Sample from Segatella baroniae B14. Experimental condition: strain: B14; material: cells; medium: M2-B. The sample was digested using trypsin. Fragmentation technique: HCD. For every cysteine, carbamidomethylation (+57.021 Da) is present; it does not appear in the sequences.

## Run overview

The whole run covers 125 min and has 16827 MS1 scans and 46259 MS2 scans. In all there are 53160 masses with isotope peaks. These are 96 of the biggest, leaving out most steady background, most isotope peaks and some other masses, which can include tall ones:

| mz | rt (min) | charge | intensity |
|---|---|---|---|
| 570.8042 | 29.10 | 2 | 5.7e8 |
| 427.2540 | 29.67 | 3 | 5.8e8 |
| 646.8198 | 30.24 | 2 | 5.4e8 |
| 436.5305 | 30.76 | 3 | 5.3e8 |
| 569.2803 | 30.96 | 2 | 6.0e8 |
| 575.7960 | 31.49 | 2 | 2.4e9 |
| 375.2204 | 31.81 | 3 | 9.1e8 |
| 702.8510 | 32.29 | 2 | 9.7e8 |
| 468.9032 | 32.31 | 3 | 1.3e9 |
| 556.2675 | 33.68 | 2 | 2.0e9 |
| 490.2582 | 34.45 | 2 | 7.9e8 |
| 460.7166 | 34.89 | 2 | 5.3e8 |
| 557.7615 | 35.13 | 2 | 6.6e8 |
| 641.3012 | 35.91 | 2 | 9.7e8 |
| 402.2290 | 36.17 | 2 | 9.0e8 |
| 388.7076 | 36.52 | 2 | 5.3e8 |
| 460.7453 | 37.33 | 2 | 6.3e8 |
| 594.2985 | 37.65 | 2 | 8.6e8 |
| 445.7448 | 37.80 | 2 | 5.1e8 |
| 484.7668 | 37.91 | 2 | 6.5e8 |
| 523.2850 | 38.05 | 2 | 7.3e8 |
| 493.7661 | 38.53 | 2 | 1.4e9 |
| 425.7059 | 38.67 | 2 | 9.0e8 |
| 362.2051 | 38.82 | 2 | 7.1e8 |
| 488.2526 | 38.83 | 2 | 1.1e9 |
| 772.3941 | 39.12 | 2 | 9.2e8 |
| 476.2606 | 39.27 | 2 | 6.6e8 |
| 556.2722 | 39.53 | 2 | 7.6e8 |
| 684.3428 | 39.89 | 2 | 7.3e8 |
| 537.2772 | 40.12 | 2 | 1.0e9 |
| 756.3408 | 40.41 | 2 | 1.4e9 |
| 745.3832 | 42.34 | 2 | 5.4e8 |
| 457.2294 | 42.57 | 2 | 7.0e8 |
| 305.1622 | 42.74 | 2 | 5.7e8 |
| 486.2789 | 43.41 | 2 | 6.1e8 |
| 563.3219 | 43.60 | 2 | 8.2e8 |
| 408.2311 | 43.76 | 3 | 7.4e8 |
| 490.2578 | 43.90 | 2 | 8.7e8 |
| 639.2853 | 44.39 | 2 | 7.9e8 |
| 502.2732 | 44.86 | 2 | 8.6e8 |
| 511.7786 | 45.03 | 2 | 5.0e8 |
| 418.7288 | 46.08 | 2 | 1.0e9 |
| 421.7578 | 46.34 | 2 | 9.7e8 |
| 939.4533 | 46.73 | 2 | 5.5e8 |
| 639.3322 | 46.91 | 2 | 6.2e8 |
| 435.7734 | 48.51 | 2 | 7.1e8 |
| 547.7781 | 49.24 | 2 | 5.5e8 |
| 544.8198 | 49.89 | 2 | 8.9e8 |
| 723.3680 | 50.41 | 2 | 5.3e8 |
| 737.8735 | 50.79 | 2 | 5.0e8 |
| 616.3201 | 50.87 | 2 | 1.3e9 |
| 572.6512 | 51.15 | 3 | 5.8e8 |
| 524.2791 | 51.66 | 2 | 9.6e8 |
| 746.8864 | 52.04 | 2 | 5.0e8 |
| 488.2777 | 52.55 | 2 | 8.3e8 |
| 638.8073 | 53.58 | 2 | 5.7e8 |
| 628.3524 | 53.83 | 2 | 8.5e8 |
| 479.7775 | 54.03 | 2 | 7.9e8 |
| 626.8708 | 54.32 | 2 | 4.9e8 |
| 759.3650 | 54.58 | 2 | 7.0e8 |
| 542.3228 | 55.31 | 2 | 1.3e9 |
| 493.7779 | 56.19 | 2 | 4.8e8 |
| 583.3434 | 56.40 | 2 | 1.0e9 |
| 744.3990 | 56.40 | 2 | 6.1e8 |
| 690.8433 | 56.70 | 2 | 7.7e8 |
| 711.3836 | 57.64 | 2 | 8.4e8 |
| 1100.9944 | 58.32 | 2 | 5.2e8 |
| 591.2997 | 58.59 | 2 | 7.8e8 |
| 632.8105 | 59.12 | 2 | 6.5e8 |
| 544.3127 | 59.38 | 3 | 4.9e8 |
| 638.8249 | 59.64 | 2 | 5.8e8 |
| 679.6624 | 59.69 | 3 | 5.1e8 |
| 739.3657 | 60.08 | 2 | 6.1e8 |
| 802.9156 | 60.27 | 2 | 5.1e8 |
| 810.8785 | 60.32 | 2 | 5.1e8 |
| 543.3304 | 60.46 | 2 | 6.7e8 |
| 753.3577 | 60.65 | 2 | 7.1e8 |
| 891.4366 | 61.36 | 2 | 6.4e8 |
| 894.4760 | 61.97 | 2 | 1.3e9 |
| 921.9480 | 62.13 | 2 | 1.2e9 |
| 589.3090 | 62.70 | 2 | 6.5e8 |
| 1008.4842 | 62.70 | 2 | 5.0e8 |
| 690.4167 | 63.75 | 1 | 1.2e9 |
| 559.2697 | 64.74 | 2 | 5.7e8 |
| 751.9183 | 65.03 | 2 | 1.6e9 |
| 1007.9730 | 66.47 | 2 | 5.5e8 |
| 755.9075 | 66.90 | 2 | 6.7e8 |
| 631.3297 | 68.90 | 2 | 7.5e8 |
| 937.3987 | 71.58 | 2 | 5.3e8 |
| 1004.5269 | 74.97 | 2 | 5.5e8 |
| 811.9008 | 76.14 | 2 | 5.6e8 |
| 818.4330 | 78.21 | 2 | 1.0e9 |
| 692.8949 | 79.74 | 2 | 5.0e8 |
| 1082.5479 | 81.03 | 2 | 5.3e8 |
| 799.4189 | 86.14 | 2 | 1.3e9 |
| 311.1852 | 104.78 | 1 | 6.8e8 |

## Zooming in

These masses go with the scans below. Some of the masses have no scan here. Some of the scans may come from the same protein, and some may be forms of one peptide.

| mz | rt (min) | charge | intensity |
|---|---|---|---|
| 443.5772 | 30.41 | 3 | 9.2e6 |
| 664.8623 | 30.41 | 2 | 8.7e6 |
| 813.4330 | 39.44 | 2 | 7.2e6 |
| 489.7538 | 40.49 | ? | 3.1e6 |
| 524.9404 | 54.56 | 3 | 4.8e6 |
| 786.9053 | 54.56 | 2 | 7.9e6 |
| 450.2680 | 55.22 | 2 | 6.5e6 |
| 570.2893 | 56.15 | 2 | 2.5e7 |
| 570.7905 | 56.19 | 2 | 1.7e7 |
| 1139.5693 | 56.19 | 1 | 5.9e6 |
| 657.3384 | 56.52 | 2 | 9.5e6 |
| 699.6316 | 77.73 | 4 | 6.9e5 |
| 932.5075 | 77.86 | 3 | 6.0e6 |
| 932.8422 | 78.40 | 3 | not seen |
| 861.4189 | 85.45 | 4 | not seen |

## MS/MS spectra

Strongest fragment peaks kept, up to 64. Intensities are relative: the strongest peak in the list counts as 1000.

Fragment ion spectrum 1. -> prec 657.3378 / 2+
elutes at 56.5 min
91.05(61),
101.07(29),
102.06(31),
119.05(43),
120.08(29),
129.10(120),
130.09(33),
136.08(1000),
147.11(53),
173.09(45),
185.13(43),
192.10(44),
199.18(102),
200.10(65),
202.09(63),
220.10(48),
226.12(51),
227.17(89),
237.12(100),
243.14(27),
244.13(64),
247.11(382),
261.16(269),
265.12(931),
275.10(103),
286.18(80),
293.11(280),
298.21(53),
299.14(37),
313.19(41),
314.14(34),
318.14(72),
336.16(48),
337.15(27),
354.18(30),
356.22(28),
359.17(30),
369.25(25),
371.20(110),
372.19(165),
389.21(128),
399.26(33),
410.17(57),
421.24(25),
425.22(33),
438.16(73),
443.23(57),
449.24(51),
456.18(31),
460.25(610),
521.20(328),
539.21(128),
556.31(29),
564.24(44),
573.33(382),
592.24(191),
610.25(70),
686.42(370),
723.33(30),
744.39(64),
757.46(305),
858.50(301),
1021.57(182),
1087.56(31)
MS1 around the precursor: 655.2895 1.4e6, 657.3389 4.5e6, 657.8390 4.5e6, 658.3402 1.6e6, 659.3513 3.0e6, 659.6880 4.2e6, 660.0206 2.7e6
Matched peaks: imm(Y) 136.08; a2 265.12; y4 460.25; y5 573.33; y6 686.42; y7 757.46; y8 858.50; b2 293.11; y2 261.16; y9 1021.57; y3-NH3 372.19; b4-H2O 539.21; y3 389.21; y1-H2O 129.10; y3-H2O 371.20; b2-H2O 275.10; internal LI-CO 199.18; internal LI 227.17; internal TAL 286.18; b3-H2O 438.16; internal YTA-H2O 318.14; b5-H2O 610.25; internal AQ 200.10; y2-NH3 244.13; y4-NH3 443.23; y1 147.11; internal ALI 298.21; internal YTAL 449.24; internal YTA 336.16; internal TA 173.09; internal AL 185.13; internal IAQ 313.19; internal AQN 314.14; internal TALI 399.26; y1-NH3 130.09; a1 102.06; b3 456.18; b6-H2O 723.33; imm(Q) 101.07; y5-NH3 556.31; internal ALIA 369.25; y8-NH3(2+) 421.24
Rank 1: EYYTALIAQNK, almost certain

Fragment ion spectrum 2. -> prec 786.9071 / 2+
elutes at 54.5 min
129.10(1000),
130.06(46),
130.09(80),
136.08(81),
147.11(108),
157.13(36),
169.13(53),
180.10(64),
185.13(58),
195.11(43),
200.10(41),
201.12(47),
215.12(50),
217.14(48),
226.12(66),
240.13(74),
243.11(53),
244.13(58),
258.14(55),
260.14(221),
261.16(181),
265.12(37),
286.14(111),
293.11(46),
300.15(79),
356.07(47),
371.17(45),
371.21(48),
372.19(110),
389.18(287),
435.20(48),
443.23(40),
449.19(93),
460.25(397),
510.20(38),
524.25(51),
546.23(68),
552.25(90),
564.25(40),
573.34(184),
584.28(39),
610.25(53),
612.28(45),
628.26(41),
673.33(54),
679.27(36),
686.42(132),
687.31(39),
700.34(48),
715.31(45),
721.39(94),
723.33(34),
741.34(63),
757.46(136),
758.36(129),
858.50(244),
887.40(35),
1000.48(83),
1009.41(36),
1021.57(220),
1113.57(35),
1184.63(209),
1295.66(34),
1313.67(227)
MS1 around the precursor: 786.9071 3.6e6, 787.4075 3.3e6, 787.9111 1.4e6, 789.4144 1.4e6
Compared with scan 1, this peptide measures about 259.14 Da heavier. Recurring here: that scan's y1, y2, y4, y5, y6, y7, y8 and y9. Moved by the same mass: that scan's b2 to 552.25 (b4 here), b3 to 715.31 (b5 here).
Matched peaks: y1-H2O 129.10; y4 460.25; y8 858.50; y11 1313.67; b2 260.14; y9 1021.57; y10 1184.63; y5 573.34; y2 261.16; y7 757.46; y6 686.42; y3-NH3 372.19; y1 147.11; y12(2+) 721.39; b4 552.25; b8 1000.48; imm(Y) 136.08; y1-NH3 130.09; internal KE-H2O 240.13; y2-NH3 244.13; internal AL 185.13; internal KE 258.14; b2-NH3 243.11; a4 524.25; b7-H2O(2+) 435.20; y3-H2O 371.21; internal EY 293.11; b3-H2O 371.17; b5 715.31; internal AQ 200.10; y4-NH3 443.23; a5 687.31; internal YT 265.12; internal AL-CO 157.13; b9 1113.57; b7 887.40; y11-H2O 1295.66
Rank 1: MKEYYTALIAQNK, almost certain

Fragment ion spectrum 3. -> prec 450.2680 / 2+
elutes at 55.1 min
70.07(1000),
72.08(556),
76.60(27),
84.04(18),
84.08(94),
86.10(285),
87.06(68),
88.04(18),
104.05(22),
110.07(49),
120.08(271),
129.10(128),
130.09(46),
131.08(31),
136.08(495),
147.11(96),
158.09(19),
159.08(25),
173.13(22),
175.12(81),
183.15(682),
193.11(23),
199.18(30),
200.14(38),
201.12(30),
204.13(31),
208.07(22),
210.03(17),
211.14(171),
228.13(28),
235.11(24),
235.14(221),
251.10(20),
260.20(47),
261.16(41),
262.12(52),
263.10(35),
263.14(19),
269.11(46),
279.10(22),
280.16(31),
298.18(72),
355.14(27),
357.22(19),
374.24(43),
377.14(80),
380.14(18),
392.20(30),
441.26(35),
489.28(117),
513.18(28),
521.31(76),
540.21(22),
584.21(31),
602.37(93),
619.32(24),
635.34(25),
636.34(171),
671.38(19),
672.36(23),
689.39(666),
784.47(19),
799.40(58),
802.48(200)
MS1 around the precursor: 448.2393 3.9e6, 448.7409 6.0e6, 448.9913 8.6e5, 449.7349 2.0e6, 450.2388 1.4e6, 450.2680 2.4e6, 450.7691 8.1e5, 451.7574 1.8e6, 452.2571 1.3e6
Matched peaks: imm(P) 70.07; a2 183.15; y6 689.39; imm(L/I) 86.10; y7 802.48; b2 211.14; y4 489.28; y5 602.37; y1 175.12; b3 298.18; imm(N) 87.06; internal NL-CO 200.14; precursor-H2O(2+) 441.26; b3-H2O 280.16; internal LS 201.12; internal NL 228.13; y6-NH3 672.36; internal LS-CO 173.13; y1-NH3 158.09; y7-H2O 784.47; y6-H2O 671.38
Rank 1: PLSLSNLR, almost certain

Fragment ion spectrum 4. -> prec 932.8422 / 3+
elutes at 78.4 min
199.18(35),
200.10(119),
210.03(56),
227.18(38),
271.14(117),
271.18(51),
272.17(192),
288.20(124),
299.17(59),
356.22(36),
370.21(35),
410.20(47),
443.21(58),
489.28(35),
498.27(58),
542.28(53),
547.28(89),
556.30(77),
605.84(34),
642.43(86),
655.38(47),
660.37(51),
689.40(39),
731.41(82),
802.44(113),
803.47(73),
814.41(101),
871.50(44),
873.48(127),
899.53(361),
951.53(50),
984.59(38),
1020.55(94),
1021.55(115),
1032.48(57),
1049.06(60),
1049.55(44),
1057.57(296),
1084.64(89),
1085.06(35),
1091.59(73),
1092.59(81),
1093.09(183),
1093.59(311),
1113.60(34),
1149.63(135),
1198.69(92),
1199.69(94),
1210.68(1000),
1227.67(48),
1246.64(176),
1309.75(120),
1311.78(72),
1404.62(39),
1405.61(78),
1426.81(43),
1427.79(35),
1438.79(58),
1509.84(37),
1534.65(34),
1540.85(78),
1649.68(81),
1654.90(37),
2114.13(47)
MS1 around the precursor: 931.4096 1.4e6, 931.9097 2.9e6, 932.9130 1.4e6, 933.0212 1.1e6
Matched peaks: y8 899.53; y20(2+)+i 1093.59; y19(2+) 1057.57; y20(2+) 1093.09; y21(2+) 1149.63; y2 288.20; b2 200.10; b3 271.14; y11 1198.69; y10 1084.64; y14 1540.85; y12 1311.78; y19-NH3(2+) 1049.06; internal AAGV 299.17; b6 498.27; y2-NH3 271.18; y17(2+) 951.53; y23(2+) 1227.67; y19 2114.13; y13 1426.81; y6 689.40; y4 489.28
Rank 1: AQAAGVIAPDFTLNDINGKPLSLSNLR selected as M+1, almost certain

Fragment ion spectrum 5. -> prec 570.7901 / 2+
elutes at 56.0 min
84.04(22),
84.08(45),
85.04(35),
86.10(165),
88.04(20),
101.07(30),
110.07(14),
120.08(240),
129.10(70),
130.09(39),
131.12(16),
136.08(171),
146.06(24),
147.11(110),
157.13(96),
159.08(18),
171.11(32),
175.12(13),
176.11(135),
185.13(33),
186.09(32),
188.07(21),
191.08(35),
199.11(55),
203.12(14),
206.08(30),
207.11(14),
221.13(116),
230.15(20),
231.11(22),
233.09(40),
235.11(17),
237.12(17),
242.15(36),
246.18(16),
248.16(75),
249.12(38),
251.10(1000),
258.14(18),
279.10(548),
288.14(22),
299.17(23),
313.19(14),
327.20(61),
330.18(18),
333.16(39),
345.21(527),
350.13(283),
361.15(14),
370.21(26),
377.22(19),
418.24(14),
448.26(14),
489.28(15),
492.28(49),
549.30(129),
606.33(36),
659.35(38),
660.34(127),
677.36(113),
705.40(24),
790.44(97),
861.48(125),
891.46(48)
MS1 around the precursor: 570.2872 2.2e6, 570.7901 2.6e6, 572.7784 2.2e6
Matched peaks: a2 251.10; b2 279.10; y3 345.21; b3 350.13; imm(F) 120.08; imm(Y) 136.08; imm(L/I) 86.10; y5 549.30; y6-NH3 660.34; y8 861.48; y6 677.36; y1 147.11; y7 790.44; internal AI-CO 157.13; y2 248.16; y1-H2O 129.10; y3-H2O 327.20; internal PT 199.11; y4 492.28; imm(K-NH3) 84.08; internal QGF 333.16; y1-NH3 130.09; y6-H2O 659.35; internal IQ 242.15; internal AI 185.13; internal QG 186.09; internal PT-CO 171.11; imm(Q) 101.07; internal AIQG 370.21; internal IQG 299.17; imm(Q-NH3) 84.04; y2-H2O 230.15; a1 88.04; y6-H2O(2+) 330.18; internal YA 235.11; internal AIQ 313.19; internal YA-CO 207.11
Rank 1: DYAIQGFPTK selected as M+1, almost certain

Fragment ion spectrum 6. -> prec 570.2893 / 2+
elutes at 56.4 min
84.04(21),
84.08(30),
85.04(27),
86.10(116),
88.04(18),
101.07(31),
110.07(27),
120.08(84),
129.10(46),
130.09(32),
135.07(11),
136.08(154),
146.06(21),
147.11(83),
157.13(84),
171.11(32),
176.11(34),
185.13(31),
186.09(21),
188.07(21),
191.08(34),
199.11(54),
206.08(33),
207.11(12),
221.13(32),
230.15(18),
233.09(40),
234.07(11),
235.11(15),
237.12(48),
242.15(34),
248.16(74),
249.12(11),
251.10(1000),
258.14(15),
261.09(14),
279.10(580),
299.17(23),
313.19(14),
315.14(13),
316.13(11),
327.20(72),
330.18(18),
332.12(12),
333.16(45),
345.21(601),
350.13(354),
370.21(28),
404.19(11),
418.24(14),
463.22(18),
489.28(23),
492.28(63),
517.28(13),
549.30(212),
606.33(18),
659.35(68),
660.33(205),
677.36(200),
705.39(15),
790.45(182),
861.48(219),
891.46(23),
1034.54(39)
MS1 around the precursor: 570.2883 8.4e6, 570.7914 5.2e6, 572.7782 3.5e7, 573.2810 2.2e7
Matched peaks: a2 251.10; y3 345.21; b2 279.10; b3 350.13; y8 861.48; y5 549.30; y6-NH3 660.33; y6 677.36; y7 790.45; imm(Y) 136.08; imm(L/I) 86.10; internal AI-CO 157.13; imm(F) 120.08; y1 147.11; y2 248.16; y3-H2O 327.20; y6-H2O 659.35; y4 492.28; internal PT 199.11; y1-H2O 129.10; internal QGF 333.16; internal IQ 242.15; y1-NH3 130.09; internal PT-CO 171.11; internal AI 185.13; imm(Q) 101.07; imm(K-NH3) 84.08; internal AIQG 370.21; internal IQG 299.17; imm(Q-NH3) 84.04; internal QG 186.09; y6-H2O(2+) 330.18; b4 463.22; y2-H2O 230.15; a1 88.04; internal YA 235.11; b2-H2O 261.09; internal AIQ 313.19; internal YA-CO 207.11; b3-H2O 332.12
Rank 1: DYAIQGFPTK, almost certain

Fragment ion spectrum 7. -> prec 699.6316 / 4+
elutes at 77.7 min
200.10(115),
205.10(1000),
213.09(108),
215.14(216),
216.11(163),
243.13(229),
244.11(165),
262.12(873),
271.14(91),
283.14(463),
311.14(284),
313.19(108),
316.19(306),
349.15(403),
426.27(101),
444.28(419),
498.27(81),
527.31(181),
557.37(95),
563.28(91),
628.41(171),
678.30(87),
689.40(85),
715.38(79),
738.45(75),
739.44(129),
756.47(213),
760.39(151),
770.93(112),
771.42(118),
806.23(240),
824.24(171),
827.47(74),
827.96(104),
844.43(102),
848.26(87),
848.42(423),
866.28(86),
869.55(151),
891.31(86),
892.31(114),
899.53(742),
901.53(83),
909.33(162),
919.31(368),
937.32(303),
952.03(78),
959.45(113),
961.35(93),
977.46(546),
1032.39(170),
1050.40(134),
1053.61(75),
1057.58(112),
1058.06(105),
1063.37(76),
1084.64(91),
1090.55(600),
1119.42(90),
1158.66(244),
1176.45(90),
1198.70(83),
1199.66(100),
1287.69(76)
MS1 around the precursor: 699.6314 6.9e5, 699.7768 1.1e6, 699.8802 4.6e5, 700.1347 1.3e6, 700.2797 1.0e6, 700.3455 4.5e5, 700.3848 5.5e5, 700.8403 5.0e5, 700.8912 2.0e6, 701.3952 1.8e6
Matched peaks: y8 899.53; b2 200.10; y19(2+) 1057.58; y14(2+) 770.93; y10 1084.64; b3 271.14; y6 689.40; y11 1198.70; b6 498.27; y15(2+) 827.47
Rank 1: AQAAGVIAPDFTLNDINGKPLSLSNLR, highly likely

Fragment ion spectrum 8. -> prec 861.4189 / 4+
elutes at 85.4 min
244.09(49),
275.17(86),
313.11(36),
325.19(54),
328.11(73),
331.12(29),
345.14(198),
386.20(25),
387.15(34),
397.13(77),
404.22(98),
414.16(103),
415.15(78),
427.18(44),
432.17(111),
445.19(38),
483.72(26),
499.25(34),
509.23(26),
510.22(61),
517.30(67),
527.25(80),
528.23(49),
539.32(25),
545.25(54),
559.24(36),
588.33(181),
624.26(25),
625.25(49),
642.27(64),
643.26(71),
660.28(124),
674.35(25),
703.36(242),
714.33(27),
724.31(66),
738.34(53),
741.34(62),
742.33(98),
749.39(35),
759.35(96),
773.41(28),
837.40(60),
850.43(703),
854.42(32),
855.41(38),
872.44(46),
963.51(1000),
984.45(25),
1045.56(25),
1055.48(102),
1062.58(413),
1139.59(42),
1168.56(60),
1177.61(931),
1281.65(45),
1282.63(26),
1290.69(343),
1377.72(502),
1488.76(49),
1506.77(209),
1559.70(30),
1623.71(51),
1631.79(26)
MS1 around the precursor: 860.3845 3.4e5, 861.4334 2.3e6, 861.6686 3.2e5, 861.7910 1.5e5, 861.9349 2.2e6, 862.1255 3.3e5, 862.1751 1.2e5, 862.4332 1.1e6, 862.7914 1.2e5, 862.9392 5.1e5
Matched peaks: b10 1055.48; b11 1168.56; y7 837.40; y6 738.34; y14 1623.71; b10(2+) 528.23; b12 1281.65; y14-CH4SO 1559.70; b9-H2O(2+) 483.72; y6-CH4SO 674.35; b9 984.45
Rank 1: LHPDYEASAAIIPNLLTPEEMDNAVTM(+15.99)LSDR, about even
Likely also present: TNESLDVLFDALEGAK, 2+, precursor 861.43. Ions: y3 275.17; b3 345.14; y4 404.22; b4 432.17; b5 545.25; y6 588.33; b6 660.28; y7 703.36; b7 759.35; y8 850.43; b8 872.44; y9 963.51; y10 1062.58; y11 1177.61; y12 1290.69; y13 1377.72; y14 1506.77

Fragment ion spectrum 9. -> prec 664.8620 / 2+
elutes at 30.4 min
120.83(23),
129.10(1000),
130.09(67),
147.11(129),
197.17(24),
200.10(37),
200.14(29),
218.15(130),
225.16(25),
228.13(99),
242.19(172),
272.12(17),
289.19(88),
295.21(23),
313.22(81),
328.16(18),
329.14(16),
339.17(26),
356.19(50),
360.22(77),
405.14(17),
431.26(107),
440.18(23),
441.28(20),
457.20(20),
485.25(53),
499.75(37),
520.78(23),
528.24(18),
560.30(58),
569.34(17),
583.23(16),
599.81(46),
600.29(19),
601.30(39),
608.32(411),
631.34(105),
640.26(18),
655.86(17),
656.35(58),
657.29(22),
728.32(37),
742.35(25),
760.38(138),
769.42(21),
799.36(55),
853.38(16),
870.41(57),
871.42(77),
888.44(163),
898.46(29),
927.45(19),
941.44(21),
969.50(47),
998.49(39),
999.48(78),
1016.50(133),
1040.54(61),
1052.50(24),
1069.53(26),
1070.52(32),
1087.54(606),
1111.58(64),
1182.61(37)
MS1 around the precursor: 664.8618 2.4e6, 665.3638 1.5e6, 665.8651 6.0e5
Matched peaks: y1-H2O 129.10; y11 1087.54; y12(2+) 608.32; b2 242.19; y9 888.44; y8 760.38; y10 1016.50; y2 218.15; y1 147.11; y5 431.26; y7 631.34; y3 289.19; b3 313.22; y10-NH3 999.48; y9-NH3 871.42; y4 360.22; y1-NH3 130.09; b11 1111.58; b10 1040.54; y6 560.30; precursor-NH3(2+) 656.35; b9(2+) 485.25; b9 969.50; y12-NH3(2+) 599.81; y10-H2O 998.49; internal AQ 200.10; y10-H2O(2+) 499.75; b12 1182.61; y11-NH3 1070.52; b8 898.46; y2-H2O 200.14; y11-H2O 1069.53; b2-NH3 225.16; b10(2+) 520.78; b3-H2O 295.21; b7 769.42; b4 441.28; internal AQQE 457.20; internal AQQ 328.16; internal AEA 272.12; precursor-H2O(2+) 655.86; b5 569.34; internal QEA 329.14
Rank 1: IKAQQEAEAAAAK, almost certain

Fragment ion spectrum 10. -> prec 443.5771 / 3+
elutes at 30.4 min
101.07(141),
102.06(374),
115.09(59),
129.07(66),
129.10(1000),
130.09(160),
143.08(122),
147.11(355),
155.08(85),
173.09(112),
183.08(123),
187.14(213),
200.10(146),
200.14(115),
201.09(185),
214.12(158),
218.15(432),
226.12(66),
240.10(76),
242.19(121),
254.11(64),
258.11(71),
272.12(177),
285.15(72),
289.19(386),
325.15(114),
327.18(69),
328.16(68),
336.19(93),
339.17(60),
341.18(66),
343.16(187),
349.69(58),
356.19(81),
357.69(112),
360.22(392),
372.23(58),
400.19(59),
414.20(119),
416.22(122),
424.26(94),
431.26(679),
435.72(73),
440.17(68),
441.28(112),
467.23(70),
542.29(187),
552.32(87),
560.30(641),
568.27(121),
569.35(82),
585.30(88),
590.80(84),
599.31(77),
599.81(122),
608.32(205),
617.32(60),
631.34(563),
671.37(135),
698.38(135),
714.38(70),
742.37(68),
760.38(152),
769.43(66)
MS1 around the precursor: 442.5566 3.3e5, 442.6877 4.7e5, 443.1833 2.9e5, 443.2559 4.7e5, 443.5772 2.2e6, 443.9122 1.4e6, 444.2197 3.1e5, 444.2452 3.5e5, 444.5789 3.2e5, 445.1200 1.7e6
The same neutral mass as scan 9, in a different charge state and at about the same time. Recurring here: scan 9's y2, y3, y4, y5, y6, y7, y8 and y12(2+).
Matched peaks: y1-H2O 129.10; y5 431.26; y6 560.30; y7 631.34; y2 218.15; y4 360.22; y3 289.19; imm(E) 102.06; y1 147.11; y12(2+) 608.32; internal AEAA 343.16; y6-H2O 542.29; internal EA 201.09; internal AEA 272.12; y1-NH3 130.09; internal AAA 214.12; y8 760.38; internal AQ 200.10; imm(Q) 101.07; b6 698.38; internal EA-H2O 183.08; y12-NH3(2+) 599.81; internal AA 143.08; b2 242.19; y2-H2O 200.14; b4 441.28; internal EA-CO 173.09; b4-NH3 424.26; b5-NH3 552.32; y12-H2O(2+) 599.31; internal QE-H2O 240.10; y9-H2O(2+) 435.72; internal QE 258.11; y8-H2O 742.37; internal AQQ 328.16; b7 769.43; b6-NH3(2+) 341.18; internal AEA-H2O 254.11; internal AA-CO 115.09; b6(2+) 349.69
Rank 1: IKAQQEAEAAAAK, almost certain

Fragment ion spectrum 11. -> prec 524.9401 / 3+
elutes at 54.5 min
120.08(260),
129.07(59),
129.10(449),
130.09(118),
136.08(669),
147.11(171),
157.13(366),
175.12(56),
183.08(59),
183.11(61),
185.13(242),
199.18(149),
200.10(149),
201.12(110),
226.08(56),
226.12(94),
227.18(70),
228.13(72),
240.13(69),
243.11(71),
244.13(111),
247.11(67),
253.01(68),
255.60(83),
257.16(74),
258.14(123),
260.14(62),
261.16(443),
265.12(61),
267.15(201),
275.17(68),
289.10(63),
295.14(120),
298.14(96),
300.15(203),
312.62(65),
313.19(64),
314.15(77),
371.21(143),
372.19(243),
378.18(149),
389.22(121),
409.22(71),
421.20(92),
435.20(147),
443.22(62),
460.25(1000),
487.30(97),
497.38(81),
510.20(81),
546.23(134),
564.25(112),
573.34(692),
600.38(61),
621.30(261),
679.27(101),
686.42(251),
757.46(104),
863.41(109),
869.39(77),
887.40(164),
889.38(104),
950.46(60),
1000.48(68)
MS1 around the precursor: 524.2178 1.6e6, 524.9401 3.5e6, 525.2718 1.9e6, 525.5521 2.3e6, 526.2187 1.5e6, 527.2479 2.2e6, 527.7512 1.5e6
Same neutral mass as scan 2, at another charge and at about the same time. Shared peaks include scan 2's b7, b8, y1, y2, y4, y5, y6 and y7.
Matched peaks: y4 460.25; y5 573.34; imm(Y) 136.08; y1-H2O 129.10; y2 261.16; internal AL-CO 157.13; y6 686.42; y3-NH3 372.19; internal AL 185.13; y1 147.11; b7 887.40; internal LI-CO 199.18; internal AQ 200.10; b7-H2O(2+) 435.20; y3-H2O 371.21; internal KE 258.14; y1-NH3 130.09; y2-NH3 244.13; y7 757.46; b7-H2O 869.39; internal AQN 314.15; internal QN 243.11; internal LI 227.18; internal KE-H2O 240.13; b8 1000.48; internal YT-H2O 247.11; internal IAQ 313.19; b2 260.14; y4-NH3 443.22; internal YT 265.12
Rank 1: MKEYYTALIAQNK, almost certain

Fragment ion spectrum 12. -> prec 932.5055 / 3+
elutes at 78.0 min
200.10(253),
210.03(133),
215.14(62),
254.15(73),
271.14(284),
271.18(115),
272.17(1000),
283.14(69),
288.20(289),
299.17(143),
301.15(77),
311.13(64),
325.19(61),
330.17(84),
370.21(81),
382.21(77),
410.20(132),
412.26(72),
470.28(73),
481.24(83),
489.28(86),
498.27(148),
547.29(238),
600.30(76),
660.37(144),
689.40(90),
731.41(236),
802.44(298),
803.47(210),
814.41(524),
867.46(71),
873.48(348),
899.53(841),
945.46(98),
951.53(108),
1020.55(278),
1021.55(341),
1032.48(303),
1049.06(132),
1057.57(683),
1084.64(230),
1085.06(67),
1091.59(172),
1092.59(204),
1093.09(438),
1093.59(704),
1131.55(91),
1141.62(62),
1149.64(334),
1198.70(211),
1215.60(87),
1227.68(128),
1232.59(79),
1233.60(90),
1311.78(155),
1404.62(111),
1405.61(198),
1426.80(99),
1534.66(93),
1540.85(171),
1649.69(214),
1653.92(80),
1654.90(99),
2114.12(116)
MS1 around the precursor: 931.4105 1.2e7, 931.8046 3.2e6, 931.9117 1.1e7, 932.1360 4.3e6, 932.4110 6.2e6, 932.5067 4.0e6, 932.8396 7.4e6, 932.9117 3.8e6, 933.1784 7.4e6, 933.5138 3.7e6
The same neutral mass as scan 7, at another charge and at about the same time. Shared peaks include that scan's b2, b3, b6, y8, y10, y11 and y19(2+).
Matched peaks: y8 899.53; y20(2+)+i 1093.59; y19(2+) 1057.57; y20(2+) 1093.09; y21(2+) 1149.64; y2 288.20; b3 271.14; b2 200.10; y10 1084.64; y11 1198.70; y14 1540.85; y12 1311.78; b6 498.27; internal AAGV 299.17; y19-NH3(2+) 1049.06; y23(2+) 1227.68; y19 2114.12; y2-NH3 271.18; y17(2+) 951.53; y13 1426.80; y4 489.28; b6-NH3 481.24; y15 1653.92; a6 470.28
Rank 1: AQAAGVIAPDFTLNDINGKPLSLSNLR, almost certain

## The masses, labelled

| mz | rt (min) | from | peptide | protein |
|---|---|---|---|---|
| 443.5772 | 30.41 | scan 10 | IKAQQEAEAAAAK | Putative alkyl hydroperoxide reductase/ Thiol specific antioxidant/ Mal allergen (D8DUR3) |
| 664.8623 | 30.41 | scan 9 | IKAQQEAEAAAAK | Putative alkyl hydroperoxide reductase/ Thiol specific antioxidant/ Mal allergen (D8DUR3) |
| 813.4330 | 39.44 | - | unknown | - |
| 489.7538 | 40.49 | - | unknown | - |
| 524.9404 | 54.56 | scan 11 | MKEYYTALIAQNK | Putative alkyl hydroperoxide reductase/ Thiol specific antioxidant/ Mal allergen (D8DUR3) |
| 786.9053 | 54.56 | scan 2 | MKEYYTALIAQNK | Putative alkyl hydroperoxide reductase/ Thiol specific antioxidant/ Mal allergen (D8DUR3) |
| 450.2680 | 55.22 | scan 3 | PLSLSNLR | Putative alkyl hydroperoxide reductase/ Thiol specific antioxidant/ Mal allergen (D8DUR3) |
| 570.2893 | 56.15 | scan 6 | DYAIQGFPTK | Putative alkyl hydroperoxide reductase/ Thiol specific antioxidant/ Mal allergen (D8DUR3) |
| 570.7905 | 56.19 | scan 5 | DYAIQGFPTK selected as M+1 | Putative alkyl hydroperoxide reductase/ Thiol specific antioxidant/ Mal allergen (D8DUR3) |
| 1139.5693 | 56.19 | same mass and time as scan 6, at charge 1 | DYAIQGFPTK | Putative alkyl hydroperoxide reductase/ Thiol specific antioxidant/ Mal allergen (D8DUR3) |
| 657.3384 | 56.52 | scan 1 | EYYTALIAQNK | Putative alkyl hydroperoxide reductase/ Thiol specific antioxidant/ Mal allergen (D8DUR3) |
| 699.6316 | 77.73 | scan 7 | AQAAGVIAPDFTLNDINGKPLSLSNLR | Putative alkyl hydroperoxide reductase/ Thiol specific antioxidant/ Mal allergen (D8DUR3) |
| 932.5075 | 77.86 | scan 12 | AQAAGVIAPDFTLNDINGKPLSLSNLR | Putative alkyl hydroperoxide reductase/ Thiol specific antioxidant/ Mal allergen (D8DUR3) |
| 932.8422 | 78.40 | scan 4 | AQAAGVIAPDFTLNDINGKPLSLSNLR selected as M+1 | Putative alkyl hydroperoxide reductase/ Thiol specific antioxidant/ Mal allergen (D8DUR3) |
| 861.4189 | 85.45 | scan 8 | LHPDYEASAAIIPNLLTPEEMDNAVTM(+15.99)LSDR (uncertain) | Putative alkyl hydroperoxide reductase/ Thiol specific antioxidant/ Mal allergen (D8DUR3), if the peptide is right |

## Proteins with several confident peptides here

- Scans 1, 2, 3, 4, 5, 6, 7, 9, 10, 11 and 12: 6 peptides of Putative alkyl hydroperoxide reductase/ Thiol specific antioxidant/ Mal allergen (PBR_1814, D8DUR3, Segatella baroniae). These scans cover residues 181-193, 196-235 and 310-319 of its 349 residues. Scan 8 may belong here too.